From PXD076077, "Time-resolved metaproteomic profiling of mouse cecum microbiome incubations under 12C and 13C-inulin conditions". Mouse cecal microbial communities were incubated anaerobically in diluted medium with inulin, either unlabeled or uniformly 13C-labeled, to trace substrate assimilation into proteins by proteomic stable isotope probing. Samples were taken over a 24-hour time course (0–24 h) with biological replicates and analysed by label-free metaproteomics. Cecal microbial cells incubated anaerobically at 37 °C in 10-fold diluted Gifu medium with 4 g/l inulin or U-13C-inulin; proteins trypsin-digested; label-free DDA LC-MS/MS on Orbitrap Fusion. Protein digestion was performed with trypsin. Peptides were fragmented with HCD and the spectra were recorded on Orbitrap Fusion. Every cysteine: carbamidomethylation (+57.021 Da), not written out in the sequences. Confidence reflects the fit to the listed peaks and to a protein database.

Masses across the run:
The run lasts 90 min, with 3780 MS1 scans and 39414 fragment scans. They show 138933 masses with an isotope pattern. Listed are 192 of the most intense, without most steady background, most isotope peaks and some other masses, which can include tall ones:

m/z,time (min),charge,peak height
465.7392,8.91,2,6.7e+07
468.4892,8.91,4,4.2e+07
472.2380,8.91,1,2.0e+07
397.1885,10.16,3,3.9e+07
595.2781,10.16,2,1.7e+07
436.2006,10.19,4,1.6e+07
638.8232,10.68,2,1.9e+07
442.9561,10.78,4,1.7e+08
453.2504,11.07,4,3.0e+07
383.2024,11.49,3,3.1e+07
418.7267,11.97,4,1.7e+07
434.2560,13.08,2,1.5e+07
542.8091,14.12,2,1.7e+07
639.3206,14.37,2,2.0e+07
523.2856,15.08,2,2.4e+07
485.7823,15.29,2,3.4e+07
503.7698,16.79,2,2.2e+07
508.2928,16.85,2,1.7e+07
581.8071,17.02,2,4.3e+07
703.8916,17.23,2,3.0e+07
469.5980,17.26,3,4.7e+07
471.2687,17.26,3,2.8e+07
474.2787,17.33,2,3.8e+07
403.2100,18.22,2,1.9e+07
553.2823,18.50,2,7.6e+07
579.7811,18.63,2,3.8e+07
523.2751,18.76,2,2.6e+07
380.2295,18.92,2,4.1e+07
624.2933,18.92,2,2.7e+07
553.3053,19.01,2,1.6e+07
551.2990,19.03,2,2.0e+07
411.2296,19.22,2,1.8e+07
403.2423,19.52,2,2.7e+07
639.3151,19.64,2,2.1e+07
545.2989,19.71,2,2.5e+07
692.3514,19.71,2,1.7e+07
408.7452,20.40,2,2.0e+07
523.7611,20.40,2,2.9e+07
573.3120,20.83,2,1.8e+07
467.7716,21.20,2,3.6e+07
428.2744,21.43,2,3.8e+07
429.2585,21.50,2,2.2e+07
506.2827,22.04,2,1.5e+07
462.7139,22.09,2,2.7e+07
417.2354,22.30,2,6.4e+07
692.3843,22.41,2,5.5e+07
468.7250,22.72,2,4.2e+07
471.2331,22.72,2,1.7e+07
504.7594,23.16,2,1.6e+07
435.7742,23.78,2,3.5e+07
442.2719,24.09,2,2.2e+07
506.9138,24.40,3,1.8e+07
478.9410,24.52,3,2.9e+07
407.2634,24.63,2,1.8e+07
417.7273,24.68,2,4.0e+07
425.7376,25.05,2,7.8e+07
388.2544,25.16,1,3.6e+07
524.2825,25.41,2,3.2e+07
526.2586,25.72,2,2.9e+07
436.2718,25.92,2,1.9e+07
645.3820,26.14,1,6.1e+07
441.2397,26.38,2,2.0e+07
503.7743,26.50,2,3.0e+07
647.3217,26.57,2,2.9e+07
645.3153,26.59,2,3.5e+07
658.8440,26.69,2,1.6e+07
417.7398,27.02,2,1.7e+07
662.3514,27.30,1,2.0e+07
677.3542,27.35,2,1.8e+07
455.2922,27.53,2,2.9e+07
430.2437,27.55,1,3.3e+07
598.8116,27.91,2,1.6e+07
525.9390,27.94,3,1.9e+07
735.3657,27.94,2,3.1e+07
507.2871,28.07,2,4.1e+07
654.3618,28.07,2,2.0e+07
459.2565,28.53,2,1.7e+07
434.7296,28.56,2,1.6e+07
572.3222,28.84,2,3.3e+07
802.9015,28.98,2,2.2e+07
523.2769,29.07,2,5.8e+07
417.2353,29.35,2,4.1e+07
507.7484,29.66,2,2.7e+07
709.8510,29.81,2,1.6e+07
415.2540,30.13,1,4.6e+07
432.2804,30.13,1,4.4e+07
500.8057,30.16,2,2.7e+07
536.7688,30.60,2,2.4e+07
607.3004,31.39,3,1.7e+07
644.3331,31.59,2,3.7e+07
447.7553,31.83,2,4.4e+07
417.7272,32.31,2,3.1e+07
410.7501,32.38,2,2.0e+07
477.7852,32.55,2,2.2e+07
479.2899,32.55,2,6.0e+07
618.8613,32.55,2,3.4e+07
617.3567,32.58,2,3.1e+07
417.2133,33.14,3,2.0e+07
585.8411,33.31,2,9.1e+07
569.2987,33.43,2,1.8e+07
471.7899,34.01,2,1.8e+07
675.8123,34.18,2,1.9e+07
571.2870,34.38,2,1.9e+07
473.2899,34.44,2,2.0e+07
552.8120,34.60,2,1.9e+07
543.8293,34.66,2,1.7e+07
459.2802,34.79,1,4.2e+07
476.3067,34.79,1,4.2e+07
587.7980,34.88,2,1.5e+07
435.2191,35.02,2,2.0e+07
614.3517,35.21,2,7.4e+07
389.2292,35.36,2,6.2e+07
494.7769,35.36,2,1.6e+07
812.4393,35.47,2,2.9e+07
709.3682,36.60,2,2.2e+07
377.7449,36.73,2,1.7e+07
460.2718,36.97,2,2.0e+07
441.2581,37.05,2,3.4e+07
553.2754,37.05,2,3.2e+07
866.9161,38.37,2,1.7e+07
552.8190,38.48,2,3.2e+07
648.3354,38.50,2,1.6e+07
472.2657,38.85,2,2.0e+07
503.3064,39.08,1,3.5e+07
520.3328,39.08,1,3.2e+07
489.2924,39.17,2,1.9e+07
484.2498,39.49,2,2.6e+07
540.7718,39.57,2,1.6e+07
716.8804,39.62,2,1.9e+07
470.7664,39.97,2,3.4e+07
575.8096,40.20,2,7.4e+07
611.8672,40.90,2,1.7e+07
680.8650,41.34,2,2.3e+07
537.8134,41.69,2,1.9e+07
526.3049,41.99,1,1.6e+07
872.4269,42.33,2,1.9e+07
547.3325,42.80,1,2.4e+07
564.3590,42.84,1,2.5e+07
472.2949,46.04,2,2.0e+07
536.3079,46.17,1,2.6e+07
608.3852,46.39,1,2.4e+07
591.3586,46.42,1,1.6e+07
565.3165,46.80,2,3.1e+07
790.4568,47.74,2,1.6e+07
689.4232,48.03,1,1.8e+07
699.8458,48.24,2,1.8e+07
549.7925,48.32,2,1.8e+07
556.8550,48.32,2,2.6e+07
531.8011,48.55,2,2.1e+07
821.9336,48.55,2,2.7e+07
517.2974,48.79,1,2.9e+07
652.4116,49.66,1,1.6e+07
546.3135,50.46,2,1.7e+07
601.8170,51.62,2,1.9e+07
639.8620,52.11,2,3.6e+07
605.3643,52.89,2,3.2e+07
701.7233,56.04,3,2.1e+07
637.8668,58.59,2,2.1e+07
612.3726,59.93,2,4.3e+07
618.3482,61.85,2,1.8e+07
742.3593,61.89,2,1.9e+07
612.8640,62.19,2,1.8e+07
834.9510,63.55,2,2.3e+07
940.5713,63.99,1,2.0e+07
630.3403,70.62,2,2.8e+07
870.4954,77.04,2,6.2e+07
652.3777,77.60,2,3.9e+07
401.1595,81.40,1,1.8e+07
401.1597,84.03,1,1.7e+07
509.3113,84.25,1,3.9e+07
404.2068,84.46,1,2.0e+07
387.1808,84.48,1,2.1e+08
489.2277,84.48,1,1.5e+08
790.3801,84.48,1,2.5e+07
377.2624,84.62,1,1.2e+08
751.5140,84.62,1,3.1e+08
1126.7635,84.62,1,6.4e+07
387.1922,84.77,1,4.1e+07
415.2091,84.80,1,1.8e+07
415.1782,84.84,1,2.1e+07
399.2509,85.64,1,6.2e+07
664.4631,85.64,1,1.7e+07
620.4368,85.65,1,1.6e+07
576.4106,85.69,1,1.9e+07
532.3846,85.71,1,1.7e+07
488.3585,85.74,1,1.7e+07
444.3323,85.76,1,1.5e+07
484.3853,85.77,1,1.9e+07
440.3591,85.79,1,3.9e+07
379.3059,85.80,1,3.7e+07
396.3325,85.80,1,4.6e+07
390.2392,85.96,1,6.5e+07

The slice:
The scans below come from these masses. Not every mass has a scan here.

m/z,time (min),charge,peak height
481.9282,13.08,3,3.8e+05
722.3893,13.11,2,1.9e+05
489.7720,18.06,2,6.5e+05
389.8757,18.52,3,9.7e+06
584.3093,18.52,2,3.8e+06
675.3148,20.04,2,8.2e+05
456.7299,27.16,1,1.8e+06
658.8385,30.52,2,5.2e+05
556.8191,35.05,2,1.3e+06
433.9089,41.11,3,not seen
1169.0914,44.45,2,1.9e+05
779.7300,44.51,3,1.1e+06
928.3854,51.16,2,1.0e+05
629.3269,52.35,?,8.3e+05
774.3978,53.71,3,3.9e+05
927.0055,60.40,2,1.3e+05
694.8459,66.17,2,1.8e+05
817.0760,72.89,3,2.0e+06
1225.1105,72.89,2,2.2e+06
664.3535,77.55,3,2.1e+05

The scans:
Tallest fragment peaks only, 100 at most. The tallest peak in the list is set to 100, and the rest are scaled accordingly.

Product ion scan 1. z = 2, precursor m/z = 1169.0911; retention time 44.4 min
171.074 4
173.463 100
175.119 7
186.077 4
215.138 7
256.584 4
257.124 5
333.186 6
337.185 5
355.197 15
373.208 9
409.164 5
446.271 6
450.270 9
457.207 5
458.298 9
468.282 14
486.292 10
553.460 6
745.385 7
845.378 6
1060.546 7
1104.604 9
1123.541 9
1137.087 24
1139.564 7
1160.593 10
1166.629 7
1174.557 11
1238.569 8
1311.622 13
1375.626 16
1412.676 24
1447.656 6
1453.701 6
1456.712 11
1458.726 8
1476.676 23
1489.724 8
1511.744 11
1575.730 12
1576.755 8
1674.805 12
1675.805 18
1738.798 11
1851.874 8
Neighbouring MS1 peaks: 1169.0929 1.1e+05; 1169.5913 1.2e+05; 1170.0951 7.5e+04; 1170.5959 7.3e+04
First choice: LGTTIIYVTHDQTEAM(+15.99)TLGTR (99%)
Peak annotations: 175.12 = y1, 333.19 = y3, 355.20 = b4-18, 373.21 = b4, 446.27 = y4, 458.30 = a5, 468.28 = b5-18, 486.29 = b5, 1123.54 = y10, 1137.09 = p-64^2, 1238.57 = y11, 1311.62 = y12-64, 1375.63 = y12, 1412.68 = y13-64, 1476.68 = y13, 1511.74 = y14-64, 1575.73 = y14, 1674.81 = y15-64, 1675.81 = y15-64 M+1, 1738.80 = y15, 1851.87 = y16

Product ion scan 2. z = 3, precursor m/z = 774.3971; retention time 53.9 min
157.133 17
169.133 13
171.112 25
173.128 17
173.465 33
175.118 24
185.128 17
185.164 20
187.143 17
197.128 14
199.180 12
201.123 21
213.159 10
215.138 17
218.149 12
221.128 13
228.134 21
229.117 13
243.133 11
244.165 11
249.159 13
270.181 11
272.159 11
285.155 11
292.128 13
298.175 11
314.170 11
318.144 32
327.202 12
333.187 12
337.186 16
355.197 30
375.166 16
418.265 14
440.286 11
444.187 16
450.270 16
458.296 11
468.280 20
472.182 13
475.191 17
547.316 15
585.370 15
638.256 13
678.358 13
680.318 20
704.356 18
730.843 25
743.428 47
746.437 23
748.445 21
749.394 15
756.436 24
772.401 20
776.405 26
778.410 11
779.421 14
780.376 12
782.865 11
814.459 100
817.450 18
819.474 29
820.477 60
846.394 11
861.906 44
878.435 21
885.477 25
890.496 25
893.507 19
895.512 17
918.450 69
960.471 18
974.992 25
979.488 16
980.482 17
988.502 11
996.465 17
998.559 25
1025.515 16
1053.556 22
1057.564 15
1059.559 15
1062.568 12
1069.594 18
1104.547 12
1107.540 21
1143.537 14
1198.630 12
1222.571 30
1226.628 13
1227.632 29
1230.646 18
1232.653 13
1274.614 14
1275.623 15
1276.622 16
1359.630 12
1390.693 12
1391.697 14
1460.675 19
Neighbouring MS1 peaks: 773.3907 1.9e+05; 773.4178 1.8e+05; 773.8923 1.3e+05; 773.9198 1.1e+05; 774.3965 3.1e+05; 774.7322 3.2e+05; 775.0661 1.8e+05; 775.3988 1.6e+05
Against scan 1, the neutral mass is about 16.00 Da lighter. Recurring here: scan 1's y1 and y3. Shifted by that mass: that scan's y10 to 1107.54, y11 to 1222.57, y12 to 1359.63, y13 to 1460.68.
First choice: LGTTIIYVTHDQTEAMTLGTR (99%)
Peak annotations: 171.11 = b2, 175.12 = y1, 244.17 = a3, 272.16 = b3, 333.19 = y3, 355.20 = b4-18, 468.28 = b5-18, 547.32 = y5, 678.36 = y6, 680.32 = y12^2, 730.84 = y13^2, 749.39 = y7, 780.38 = y14^2, 861.91 = y15^2, 878.44 = y8, 918.45 = y16^2, 974.99 = y17^2, 979.49 = y9, 1025.52 = y18^2, 1104.55 = y20^2, 1107.54 = y10, 1222.57 = y11, 1359.63 = y12, 1460.68 = y13

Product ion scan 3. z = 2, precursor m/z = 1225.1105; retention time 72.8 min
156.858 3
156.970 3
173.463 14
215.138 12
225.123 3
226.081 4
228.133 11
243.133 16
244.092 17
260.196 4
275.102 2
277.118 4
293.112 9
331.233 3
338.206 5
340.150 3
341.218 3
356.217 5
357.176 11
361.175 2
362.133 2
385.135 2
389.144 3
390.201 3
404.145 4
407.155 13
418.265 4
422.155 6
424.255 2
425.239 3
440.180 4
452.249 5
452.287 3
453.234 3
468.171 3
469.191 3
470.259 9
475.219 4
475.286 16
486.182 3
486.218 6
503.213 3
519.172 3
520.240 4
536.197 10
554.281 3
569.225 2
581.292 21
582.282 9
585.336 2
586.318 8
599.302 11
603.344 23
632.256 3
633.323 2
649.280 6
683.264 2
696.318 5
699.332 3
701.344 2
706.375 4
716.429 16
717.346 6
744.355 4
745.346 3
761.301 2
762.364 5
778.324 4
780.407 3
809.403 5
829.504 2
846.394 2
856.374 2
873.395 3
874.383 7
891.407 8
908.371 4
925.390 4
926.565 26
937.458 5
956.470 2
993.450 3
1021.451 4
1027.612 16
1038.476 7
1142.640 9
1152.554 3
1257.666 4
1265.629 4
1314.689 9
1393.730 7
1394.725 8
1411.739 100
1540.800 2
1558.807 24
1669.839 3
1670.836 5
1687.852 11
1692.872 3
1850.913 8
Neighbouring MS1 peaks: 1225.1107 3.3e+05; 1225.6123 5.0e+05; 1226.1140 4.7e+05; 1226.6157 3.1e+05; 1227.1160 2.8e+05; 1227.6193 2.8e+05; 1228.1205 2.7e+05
First choice: ELLNEYEFPGDDTPIIQGSALK (99%)
Peak annotations: 215.14 = a2, 225.12 = b2-18, 226.08 = int. NE-18, 228.13 = int. LN, 243.13 = b2, 244.09 = int. NE, 260.20 = y2, 275.10 = int. EY-18, 277.12 = int. EF, 293.11 = int. EY, 331.23 = y3, 338.21 = b3-18, 341.22 = int. LLN, 356.22 = b3, 357.18 = int. LNE, 385.14 = int. PGDD, 389.14 = int. NEY-18, 404.15 = int. EYE-18, 407.16 = int. NEY, 418.27 = y4, 422.16 = int. EYE, 440.18 = int. YEF, 452.25 = b4-18, 452.29 = int. PIIQ, 453.23 = b4-17, 470.26 = b4, 475.29 = y5, 486.18 = int. PGDDT, 520.24 = int. LNEY, 536.20 = int. NEYE, 569.23 = int. EYEF, 581.29 = b5-18, 585.34 = y6-18, 586.32 = y6-17, 599.30 = b5, 603.34 = y6, 706.38 = y14^2, 716.43 = y7, 744.36 = b6-18, 745.35 = b6-17, 762.36 = b6, 829.50 = y8, 873.40 = b7-18, 874.38 = b7-17, 891.41 = b7, 926.57 = y9, 1021.45 = b8-17, 1027.61 = y10, 1038.48 = b8, 1142.64 = y11, 1257.67 = y12, 1314.69 = y13, 1393.73 = y14-18, 1394.73 = y14-18 M+1, 1411.74 = y14, 1540.80 = y15-18, 1558.81 = y15, 1669.84 = y16-18, 1670.84 = y16-17, 1687.85 = y16, 1850.91 = y17

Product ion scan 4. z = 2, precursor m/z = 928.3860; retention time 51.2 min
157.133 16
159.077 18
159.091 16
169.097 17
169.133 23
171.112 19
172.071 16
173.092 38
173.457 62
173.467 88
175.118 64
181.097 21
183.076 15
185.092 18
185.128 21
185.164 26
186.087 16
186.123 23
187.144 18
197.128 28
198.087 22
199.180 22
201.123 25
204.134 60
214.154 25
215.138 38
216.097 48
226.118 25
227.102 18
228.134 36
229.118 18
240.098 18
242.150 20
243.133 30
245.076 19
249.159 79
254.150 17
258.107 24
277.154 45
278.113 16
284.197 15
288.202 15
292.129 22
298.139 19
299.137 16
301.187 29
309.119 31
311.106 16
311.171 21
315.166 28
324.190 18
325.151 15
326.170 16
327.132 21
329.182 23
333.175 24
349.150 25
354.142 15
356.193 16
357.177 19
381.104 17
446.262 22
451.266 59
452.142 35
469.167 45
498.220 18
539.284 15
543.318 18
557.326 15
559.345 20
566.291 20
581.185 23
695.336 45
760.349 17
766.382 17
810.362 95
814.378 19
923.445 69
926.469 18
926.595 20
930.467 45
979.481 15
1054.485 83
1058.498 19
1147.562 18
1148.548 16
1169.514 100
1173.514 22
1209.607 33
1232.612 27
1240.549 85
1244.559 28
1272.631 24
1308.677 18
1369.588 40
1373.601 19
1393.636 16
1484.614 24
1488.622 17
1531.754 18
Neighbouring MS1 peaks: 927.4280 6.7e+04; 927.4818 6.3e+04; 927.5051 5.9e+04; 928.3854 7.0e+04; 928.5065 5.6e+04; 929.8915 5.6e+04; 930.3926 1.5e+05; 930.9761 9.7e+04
First choice: EAGNDEADMIDEDYLR (70%); else EAGNDEADMIDEDYIR (25%)
Peak annotations for the leading candidate: 173.09 = a2, 175.12 = y1, 183.08 = b2-18, 240.10 = b3-18, 258.11 = b3, 288.20 = y2, 354.14 = b4-18, 451.27 = y3, 469.17 = b5-18, 566.29 = y4, 695.34 = y5, 810.36 = y6, 923.45 = y7, 1054.49 = y8, 1169.51 = y9, 1240.55 = y10, 1369.59 = y11, 1484.61 = y12

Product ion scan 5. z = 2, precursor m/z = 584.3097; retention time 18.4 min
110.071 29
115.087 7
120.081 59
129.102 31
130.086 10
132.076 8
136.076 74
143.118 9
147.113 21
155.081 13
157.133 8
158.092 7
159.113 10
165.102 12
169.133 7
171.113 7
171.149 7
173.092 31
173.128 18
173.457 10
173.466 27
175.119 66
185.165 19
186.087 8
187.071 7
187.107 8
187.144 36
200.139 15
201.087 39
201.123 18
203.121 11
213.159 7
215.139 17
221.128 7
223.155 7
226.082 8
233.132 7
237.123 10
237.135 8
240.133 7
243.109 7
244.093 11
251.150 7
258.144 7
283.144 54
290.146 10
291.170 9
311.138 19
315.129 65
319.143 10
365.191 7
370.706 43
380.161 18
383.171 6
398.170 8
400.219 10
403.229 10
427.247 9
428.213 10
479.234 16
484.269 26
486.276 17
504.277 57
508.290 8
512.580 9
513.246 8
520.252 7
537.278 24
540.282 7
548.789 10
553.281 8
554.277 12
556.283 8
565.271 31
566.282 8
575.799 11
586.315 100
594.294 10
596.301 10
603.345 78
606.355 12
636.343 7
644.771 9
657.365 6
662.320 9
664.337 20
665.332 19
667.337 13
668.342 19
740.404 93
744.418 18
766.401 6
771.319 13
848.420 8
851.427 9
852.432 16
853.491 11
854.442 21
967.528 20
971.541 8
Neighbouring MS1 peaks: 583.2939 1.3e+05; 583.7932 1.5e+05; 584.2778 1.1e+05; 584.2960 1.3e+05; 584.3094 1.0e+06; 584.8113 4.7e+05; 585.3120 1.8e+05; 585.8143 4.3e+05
First choice: AENLHVTLDR (99%)
Peak annotations: 110.07 = immonium H, 158.09 = y1-17, 173.09 = a2, 173.13 = int. VT-28, 175.12 = y1, 187.14 = int. TL-28, 201.09 = b2, 201.12 = int. VT, 215.14 = int. TL, 223.16 = int. LH-28, 226.08 = int. EN-18, 237.14 = int. HV, 244.09 = int. EN, 251.15 = int. LH, 290.15 = y2, 315.13 = b3, 365.19 = int. NLH, 370.71 = y6^2, 400.22 = a4, 403.23 = y3, 427.25 = y7^2, 428.21 = b4, 484.27 = y8^2, 504.28 = y4, 537.28 = a5, 540.28 = y9-17^2, 548.79 = y9^2, 565.27 = b5, 575.80 = p-17^2, 586.32 = y5-17, 603.35 = y5, 636.34 = a6, 664.34 = b6, 740.40 = y6, 853.49 = y7, 967.53 = y8

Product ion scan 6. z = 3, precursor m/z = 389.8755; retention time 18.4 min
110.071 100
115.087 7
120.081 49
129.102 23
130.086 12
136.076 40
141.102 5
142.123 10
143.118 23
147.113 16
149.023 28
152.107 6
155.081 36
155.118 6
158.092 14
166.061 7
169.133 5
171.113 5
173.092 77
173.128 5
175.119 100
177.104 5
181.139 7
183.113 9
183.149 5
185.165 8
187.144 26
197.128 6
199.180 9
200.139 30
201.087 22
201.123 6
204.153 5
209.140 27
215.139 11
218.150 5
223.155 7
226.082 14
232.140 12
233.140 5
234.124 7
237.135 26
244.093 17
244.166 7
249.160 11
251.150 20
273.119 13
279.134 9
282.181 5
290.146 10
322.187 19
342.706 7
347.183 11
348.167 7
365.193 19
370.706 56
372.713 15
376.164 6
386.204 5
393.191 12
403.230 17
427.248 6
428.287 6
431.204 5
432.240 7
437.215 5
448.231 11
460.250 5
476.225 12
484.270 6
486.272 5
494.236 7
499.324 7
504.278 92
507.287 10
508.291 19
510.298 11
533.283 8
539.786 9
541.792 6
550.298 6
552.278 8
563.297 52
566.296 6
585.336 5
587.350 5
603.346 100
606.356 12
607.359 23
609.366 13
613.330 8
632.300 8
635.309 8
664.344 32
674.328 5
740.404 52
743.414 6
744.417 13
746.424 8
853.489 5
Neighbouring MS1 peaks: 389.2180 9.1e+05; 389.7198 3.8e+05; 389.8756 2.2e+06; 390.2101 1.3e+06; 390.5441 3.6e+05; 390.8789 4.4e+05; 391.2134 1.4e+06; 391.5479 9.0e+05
Same neutral mass as scan 5, in a different charge state and at about the same time. The peaks in common include that scan's y3, y4, y5, y6, y6^2, y7, y7^2 and y8^2.
First choice: AENLHVTLDR (99%)
Peak annotations: 110.07 = immonium H, 158.09 = y1-17, 173.09 = a2, 173.13 = int. VT-28, 175.12 = y1, 183.11 = int. VT-18, 187.14 = int. TL-28, 197.13 = int. TL-18, 201.09 = b2, 201.12 = int. VT, 209.14 = int. HV-28, 215.14 = int. TL, 223.16 = int. LH-28, 226.08 = int. EN-18, 237.14 = int. HV, 244.09 = int. EN, 251.15 = int. LH, 273.12 = y2-17, 290.15 = y2, 365.19 = int. NLH, 370.71 = y6^2, 386.20 = y3-17, 403.23 = y3, 427.25 = y7^2, 484.27 = y8^2, 486.27 = y4-18, 494.24 = int. ENLH, 504.28 = y4, 539.79 = y9-18^2, 585.34 = y5-18, 603.35 = y5, 664.34 = b6, 740.40 = y6, 853.49 = y7

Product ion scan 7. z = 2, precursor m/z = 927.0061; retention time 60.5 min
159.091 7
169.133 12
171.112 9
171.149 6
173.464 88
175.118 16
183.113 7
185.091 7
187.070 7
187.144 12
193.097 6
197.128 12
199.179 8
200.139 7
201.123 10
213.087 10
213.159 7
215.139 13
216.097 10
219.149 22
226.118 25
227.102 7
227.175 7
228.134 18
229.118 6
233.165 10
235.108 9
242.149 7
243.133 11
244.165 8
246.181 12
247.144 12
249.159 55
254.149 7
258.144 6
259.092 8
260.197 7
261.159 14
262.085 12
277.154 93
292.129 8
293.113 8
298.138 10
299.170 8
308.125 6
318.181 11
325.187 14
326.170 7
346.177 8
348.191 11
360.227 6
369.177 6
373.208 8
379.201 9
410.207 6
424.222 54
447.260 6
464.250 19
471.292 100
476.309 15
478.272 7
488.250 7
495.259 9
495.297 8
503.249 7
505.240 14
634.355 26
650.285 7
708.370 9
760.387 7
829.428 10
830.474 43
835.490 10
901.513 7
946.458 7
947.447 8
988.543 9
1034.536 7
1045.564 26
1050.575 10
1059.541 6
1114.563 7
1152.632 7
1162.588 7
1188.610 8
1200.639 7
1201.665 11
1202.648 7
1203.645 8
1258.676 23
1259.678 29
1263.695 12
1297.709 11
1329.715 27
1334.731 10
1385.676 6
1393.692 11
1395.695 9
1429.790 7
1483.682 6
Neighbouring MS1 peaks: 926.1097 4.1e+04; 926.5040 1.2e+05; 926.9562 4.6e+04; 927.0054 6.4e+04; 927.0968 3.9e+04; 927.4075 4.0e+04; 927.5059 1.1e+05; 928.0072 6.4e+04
First choice: unknown

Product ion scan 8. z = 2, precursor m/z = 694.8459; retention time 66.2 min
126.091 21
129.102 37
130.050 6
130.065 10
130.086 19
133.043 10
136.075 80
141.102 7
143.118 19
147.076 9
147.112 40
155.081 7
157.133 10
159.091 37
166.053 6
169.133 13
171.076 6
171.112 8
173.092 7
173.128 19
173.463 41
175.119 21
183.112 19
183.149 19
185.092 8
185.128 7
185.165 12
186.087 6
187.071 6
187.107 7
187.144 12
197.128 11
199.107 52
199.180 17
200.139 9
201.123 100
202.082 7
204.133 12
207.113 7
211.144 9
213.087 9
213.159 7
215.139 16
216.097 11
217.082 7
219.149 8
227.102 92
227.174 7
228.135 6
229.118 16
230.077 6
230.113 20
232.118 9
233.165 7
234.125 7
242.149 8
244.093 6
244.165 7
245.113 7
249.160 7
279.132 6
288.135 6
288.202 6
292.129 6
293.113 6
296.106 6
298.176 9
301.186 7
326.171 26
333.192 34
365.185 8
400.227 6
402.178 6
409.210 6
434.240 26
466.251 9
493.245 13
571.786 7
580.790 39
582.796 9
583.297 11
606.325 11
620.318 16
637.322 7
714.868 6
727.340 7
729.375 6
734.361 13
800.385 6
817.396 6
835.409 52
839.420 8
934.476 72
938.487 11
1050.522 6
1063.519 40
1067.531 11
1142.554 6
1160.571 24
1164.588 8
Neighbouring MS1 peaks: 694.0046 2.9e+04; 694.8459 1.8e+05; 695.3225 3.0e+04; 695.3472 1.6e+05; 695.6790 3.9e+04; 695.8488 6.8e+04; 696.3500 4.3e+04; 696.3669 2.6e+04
First choice: DLPEVTNWTWK (99%)
Peak annotations: 129.10 = y1-18, 130.09 = y1-17, 147.11 = y1, 159.09 = immonium W, 201.12 = a2, 229.12 = b2, 298.18 = a3, 326.17 = b3, 333.19 = y2, 402.18 = int. TNW, 434.24 = y3, 571.79 = y9-18^2, 580.79 = y9^2, 620.32 = y4, 727.34 = int. PEVTNW, 734.36 = y5, 817.40 = y6-18, 835.41 = y6, 934.48 = y7, 1063.52 = y8, 1142.55 = y9-18, 1160.57 = y9

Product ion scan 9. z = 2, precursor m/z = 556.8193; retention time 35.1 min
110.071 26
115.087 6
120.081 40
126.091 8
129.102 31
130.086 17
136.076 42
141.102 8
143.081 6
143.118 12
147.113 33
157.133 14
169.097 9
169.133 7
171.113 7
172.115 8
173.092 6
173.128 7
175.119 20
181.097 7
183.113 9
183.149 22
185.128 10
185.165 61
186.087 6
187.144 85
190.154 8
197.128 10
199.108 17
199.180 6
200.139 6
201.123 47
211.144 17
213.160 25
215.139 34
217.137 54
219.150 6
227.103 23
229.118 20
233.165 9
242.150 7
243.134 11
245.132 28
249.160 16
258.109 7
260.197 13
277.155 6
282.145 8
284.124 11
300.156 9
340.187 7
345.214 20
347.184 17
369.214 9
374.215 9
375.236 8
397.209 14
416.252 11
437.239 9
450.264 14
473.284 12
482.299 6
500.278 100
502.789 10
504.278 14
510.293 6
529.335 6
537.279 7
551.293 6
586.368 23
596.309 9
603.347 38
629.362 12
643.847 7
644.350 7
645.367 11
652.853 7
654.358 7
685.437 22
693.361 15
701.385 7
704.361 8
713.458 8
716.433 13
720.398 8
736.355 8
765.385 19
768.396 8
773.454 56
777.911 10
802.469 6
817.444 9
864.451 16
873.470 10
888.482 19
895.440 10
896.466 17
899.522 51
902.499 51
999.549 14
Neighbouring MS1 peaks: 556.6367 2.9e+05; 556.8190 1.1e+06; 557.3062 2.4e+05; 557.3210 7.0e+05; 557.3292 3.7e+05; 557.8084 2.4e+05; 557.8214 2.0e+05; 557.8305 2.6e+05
First choice: LPEGIVETVR (99%)
Peak annotations: 175.12 = y1, 183.15 = a2, 211.14 = b2, 282.15 = int. EGI-18, 284.12 = int. PEG, 300.16 = int. EGI, 340.19 = b3, 369.21 = a4, 375.24 = y3, 397.21 = b4, 482.30 = a5, 500.28 = y9^2, 504.28 = y4, 510.29 = b5, 603.35 = y5, 716.43 = y6, 720.40 = b7-18, 773.45 = y7, 902.50 = y8, 999.55 = y9
Another precursor seems to contribute: TLGEALIAPTK (2+, m/z 557.33): 147.11 = y1, 215.14 = b2, 345.21 = y3, 416.25 = y4, 529.34 = y5, 713.46 = y7, 899.52 = y9

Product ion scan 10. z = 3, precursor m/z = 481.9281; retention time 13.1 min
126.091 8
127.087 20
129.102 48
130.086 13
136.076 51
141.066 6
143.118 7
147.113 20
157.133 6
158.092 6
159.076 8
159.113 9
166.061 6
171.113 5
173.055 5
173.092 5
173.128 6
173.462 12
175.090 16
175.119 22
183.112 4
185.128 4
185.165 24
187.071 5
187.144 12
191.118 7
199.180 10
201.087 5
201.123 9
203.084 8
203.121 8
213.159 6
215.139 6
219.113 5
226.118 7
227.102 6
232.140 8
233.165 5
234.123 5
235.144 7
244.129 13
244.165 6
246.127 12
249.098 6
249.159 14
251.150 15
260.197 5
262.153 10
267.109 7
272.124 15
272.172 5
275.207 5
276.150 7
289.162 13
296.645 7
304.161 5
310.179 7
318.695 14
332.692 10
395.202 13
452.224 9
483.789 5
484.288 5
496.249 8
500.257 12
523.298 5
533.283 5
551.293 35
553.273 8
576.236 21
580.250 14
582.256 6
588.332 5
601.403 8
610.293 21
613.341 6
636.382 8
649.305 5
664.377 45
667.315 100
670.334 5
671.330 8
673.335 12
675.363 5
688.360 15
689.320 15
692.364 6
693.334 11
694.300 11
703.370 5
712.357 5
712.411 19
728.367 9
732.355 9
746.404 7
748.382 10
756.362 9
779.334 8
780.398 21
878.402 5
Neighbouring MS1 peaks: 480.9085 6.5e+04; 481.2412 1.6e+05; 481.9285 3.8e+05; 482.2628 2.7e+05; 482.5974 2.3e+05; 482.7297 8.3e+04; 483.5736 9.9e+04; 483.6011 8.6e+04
First choice: KGHEVIIGGGTYGR (99%)
Peak annotations: 136.08 = immonium Y, 158.09 = y1-17, 175.12 = y1, 232.14 = y2, 276.15 = b5^2, 296.65 = y6-18^2, 332.69 = b6^2, 395.20 = y3, 452.22 = b4, 496.25 = y4, 523.30 = a5, 533.28 = b5-18, 551.29 = b5, 553.27 = y5, 610.29 = y6, 636.38 = a6, 649.31 = y7-18, 664.38 = b6, 667.32 = y7, 780.40 = y8

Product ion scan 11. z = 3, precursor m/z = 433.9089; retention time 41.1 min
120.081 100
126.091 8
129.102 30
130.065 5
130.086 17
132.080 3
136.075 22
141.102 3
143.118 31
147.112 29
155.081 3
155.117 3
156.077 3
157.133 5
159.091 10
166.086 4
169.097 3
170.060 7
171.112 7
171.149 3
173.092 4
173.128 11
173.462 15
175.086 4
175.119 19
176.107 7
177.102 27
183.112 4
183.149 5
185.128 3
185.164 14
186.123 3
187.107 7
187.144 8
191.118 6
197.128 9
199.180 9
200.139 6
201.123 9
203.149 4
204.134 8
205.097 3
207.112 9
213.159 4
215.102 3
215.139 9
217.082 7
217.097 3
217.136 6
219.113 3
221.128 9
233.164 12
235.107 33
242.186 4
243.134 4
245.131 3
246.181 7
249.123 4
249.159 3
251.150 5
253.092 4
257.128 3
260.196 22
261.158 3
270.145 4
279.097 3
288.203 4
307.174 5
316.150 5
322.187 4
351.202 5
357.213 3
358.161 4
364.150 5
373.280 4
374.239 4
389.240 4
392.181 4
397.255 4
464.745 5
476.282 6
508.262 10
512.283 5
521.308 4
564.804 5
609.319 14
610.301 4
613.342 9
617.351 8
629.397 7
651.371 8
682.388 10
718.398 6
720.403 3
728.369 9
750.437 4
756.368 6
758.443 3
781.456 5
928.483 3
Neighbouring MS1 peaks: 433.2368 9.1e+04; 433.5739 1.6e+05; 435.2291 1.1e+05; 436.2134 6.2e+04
First choice: no reliable match

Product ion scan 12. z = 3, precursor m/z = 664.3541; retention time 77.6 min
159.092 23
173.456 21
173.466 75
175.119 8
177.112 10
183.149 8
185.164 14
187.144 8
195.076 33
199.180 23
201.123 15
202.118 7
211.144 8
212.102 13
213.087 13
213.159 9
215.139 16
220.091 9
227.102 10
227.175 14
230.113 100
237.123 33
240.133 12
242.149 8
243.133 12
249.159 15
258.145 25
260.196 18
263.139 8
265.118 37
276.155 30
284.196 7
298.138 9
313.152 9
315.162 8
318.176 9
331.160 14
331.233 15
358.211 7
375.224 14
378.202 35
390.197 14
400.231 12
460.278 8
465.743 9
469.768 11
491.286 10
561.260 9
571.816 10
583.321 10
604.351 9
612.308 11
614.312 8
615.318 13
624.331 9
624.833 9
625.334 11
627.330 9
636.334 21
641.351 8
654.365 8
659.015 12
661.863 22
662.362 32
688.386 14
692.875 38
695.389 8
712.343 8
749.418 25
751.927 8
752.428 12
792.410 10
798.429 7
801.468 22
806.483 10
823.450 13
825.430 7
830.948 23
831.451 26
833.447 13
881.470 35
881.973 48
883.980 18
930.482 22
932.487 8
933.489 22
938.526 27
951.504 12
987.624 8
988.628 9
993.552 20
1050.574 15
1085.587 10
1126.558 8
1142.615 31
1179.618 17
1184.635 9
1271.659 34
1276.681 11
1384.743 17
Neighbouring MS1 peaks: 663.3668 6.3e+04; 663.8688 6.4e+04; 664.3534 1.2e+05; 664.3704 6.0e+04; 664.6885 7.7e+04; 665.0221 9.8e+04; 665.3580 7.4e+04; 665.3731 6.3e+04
First choice: TQTYLIEGFHLVEEALK (99%)
Peak annotations: 202.12 = a2, 212.10 = b2-18, 213.09 = b2-17, 230.11 = b2, 260.20 = y2, 313.15 = b3-18, 331.16 = b3, 331.23 = y3, 378.20 = int. TYL, 460.28 = y4, 469.77 = y8^2, 491.29 = int. TYLI, 571.82 = y10^2, 627.33 = y11-18^2, 636.33 = y11^2, 688.39 = y6, 692.88 = y12^2, 749.42 = y13^2, 801.47 = y7, 830.95 = y14^2, 831.45 = y14^2 M+1, 881.47 = y15^2, 881.97 = y15^2 M+1, 938.53 = y8, 1085.59 = y9, 1142.62 = y10, 1271.66 = y11, 1384.74 = y12

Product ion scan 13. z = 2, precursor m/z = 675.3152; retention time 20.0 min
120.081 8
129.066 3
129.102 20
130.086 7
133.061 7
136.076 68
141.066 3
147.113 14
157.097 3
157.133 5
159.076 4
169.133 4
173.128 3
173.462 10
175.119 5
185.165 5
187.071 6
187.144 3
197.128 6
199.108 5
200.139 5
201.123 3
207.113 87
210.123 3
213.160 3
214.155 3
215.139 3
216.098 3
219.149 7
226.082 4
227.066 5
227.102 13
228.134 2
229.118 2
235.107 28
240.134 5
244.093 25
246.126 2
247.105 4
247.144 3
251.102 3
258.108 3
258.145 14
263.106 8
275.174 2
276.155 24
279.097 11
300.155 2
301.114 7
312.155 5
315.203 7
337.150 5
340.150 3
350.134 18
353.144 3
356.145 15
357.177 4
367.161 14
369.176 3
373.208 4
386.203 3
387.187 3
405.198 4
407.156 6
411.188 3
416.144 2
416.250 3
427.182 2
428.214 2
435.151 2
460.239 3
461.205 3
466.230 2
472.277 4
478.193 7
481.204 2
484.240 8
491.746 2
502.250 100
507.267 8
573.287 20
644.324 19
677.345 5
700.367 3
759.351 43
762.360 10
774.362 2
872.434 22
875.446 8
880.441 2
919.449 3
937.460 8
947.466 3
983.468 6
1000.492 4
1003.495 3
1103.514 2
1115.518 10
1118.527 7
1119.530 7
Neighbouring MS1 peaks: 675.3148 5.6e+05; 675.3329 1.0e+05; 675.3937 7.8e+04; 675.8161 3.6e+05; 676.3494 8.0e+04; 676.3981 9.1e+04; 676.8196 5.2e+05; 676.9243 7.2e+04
First choice: unassigned

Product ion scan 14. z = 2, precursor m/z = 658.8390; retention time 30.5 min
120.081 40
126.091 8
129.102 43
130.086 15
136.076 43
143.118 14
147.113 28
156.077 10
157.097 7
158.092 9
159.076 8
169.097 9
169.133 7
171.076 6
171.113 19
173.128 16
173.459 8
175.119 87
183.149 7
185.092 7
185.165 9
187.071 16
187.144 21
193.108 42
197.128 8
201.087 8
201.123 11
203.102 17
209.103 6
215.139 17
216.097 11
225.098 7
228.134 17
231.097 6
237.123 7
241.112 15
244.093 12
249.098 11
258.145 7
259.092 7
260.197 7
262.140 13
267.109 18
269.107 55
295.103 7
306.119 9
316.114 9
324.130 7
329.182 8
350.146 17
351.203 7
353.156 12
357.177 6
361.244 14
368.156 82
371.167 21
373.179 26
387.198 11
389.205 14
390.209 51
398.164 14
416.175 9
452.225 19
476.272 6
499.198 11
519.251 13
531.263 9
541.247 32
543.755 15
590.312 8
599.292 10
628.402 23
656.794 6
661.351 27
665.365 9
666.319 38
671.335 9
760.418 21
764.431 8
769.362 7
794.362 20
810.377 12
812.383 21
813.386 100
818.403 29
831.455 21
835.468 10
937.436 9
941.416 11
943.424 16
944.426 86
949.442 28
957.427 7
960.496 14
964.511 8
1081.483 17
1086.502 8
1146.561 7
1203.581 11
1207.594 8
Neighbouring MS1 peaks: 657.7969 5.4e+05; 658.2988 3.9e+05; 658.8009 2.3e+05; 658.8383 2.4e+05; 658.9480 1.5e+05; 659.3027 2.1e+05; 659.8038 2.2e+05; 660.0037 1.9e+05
First choice: LGGEEAVANTLDK (90%)
Peak annotations: 129.10 = y1-18, 130.09 = y1-17, 143.12 = a2, 147.11 = y1, 171.11 = b2, 228.13 = b3, 262.14 = y2, 329.18 = a4, 357.18 = b4, 476.27 = y4, 590.31 = y5, 661.35 = y6, 760.42 = y7, 831.46 = y8, 960.50 = y9, 1146.56 = y11, 1203.58 = y12

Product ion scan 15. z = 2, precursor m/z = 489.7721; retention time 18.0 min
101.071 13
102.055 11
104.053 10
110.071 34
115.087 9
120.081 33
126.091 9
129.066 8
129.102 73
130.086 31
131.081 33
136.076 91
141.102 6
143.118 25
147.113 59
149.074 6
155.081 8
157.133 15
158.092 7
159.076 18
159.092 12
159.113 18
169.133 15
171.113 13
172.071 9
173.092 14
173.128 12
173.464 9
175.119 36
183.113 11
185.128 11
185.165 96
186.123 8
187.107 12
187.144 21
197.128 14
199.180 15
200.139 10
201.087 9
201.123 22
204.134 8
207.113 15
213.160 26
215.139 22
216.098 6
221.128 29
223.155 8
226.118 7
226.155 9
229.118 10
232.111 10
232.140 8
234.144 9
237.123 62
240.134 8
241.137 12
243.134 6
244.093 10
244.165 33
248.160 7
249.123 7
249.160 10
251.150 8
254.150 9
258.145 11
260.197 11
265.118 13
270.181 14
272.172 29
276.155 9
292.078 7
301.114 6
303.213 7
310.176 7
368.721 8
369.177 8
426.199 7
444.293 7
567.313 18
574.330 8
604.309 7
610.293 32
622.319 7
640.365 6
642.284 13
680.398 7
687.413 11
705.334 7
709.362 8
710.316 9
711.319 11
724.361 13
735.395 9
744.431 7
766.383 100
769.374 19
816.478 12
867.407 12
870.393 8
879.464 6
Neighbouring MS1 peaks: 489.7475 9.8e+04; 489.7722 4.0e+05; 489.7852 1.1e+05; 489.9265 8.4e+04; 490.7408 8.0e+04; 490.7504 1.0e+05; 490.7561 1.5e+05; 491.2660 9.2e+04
First choice: VIGVSQYGR (99%)
Peak annotations: 101.07 = immonium Q, 136.08 = immonium Y, 158.09 = y1-17, 175.12 = y1, 185.17 = a2, 213.16 = b2, 232.14 = y2, 270.18 = b3, 567.31 = b6-17, 610.29 = y5, 709.36 = y6, 766.38 = y7, 879.46 = y8

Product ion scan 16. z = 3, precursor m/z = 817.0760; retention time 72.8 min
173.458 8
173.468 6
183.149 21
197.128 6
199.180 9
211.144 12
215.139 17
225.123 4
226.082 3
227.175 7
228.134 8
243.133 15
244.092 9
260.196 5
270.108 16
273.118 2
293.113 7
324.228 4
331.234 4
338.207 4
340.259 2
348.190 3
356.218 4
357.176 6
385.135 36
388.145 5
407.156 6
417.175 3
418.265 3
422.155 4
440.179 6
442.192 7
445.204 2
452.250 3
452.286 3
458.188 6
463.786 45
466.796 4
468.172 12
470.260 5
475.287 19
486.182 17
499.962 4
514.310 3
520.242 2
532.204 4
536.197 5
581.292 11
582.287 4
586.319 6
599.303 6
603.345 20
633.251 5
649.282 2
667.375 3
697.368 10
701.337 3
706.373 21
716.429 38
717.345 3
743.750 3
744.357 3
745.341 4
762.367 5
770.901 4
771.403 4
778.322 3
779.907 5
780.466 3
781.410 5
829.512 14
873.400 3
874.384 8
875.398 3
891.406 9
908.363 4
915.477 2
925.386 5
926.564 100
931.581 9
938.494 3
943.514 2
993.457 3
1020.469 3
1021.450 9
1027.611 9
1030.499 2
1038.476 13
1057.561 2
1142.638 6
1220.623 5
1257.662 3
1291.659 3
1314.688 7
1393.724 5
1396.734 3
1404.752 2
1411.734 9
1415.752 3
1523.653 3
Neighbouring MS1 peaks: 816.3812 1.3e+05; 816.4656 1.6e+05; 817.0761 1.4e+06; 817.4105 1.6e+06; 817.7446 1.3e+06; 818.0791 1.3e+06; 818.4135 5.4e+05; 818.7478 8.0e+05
Same neutral mass as scan 3, at another charge and at about the same time. Shared peaks include scan 3's y8, y9, y10, y11, y12, y13, y14 and y14^2.
First choice: ELLNEYEFPGDDTPIIQGSALK (99%)
Peak annotations: 183.15 = int. PI-28, 199.18 = int. LL-28, 211.14 = int. PI, 215.14 = a2, 225.12 = b2-18, 226.08 = int. NE-18, 227.18 = int. LL, 228.13 = int. LN, 243.13 = b2, 244.09 = int. NE, 260.20 = y2, 270.11 = int. PGD, 273.12 = int. QGS, 293.11 = int. EY, 324.23 = int. PII, 331.23 = y3, 338.21 = b3-18, 356.22 = b3, 357.18 = int. LNE, 385.14 = int. PGDD, 407.16 = int. NEY, 417.18 = int. FPGD, 418.27 = y4, 422.16 = int. EYE, 440.18 = int. YEF, 452.25 = b4-18, 452.29 = int. PIIQ, 463.79 = y9^2, 470.26 = b4, 475.29 = y5, 486.18 = int. PGDDT, 514.31 = y10^2, 520.24 = int. LNEY, 536.20 = int. NEYE, 581.29 = b5-18, 586.32 = y6-17, 599.30 = b5, 603.35 = y6, 697.37 = y14-18^2, 706.37 = y14^2, 716.43 = y7, 744.36 = b6-18, 745.34 = b6-17, 762.37 = b6, 770.90 = y15-18^2, 771.40 = y15-18^2 M+1, 779.91 = y15^2, 829.51 = y8, 873.40 = b7-18, 874.38 = b7-17, 891.41 = b7, 926.56 = y9, 1020.47 = b8-18, 1021.45 = b8-17, 1027.61 = y10, 1038.48 = b8, 1142.64 = y11, 1257.66 = y12, 1314.69 = y13, 1393.72 = y14-18, 1411.73 = y14, 1523.65 = b13

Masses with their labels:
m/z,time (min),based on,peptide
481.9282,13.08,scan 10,KGHEVIIGGGTYGR
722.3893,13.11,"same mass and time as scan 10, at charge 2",KGHEVIIGGGTYGR
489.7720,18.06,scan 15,VIGVSQYGR
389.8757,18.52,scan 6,AENLHVTLDR
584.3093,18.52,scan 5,AENLHVTLDR
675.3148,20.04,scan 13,unlabelled
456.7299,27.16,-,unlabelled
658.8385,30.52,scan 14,LGGEEAVANTLDK
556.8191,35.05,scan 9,LPEGIVETVR
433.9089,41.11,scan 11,unlabelled
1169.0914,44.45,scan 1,LGTTIIYVTHDQTEAM(+15.99)TLGTR
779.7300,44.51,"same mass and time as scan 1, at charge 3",LGTTIIYVTHDQTEAM(+15.99)TLGTR
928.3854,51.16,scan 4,EAGNDEADMIDEDYLR (I or L uncertain)
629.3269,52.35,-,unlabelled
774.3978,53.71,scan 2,LGTTIIYVTHDQTEAMTLGTR
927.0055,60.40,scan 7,unlabelled
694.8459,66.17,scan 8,DLPEVTNWTWK
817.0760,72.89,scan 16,ELLNEYEFPGDDTPIIQGSALK
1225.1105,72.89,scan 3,ELLNEYEFPGDDTPIIQGSALK
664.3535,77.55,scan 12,TQTYLIEGFHLVEEALK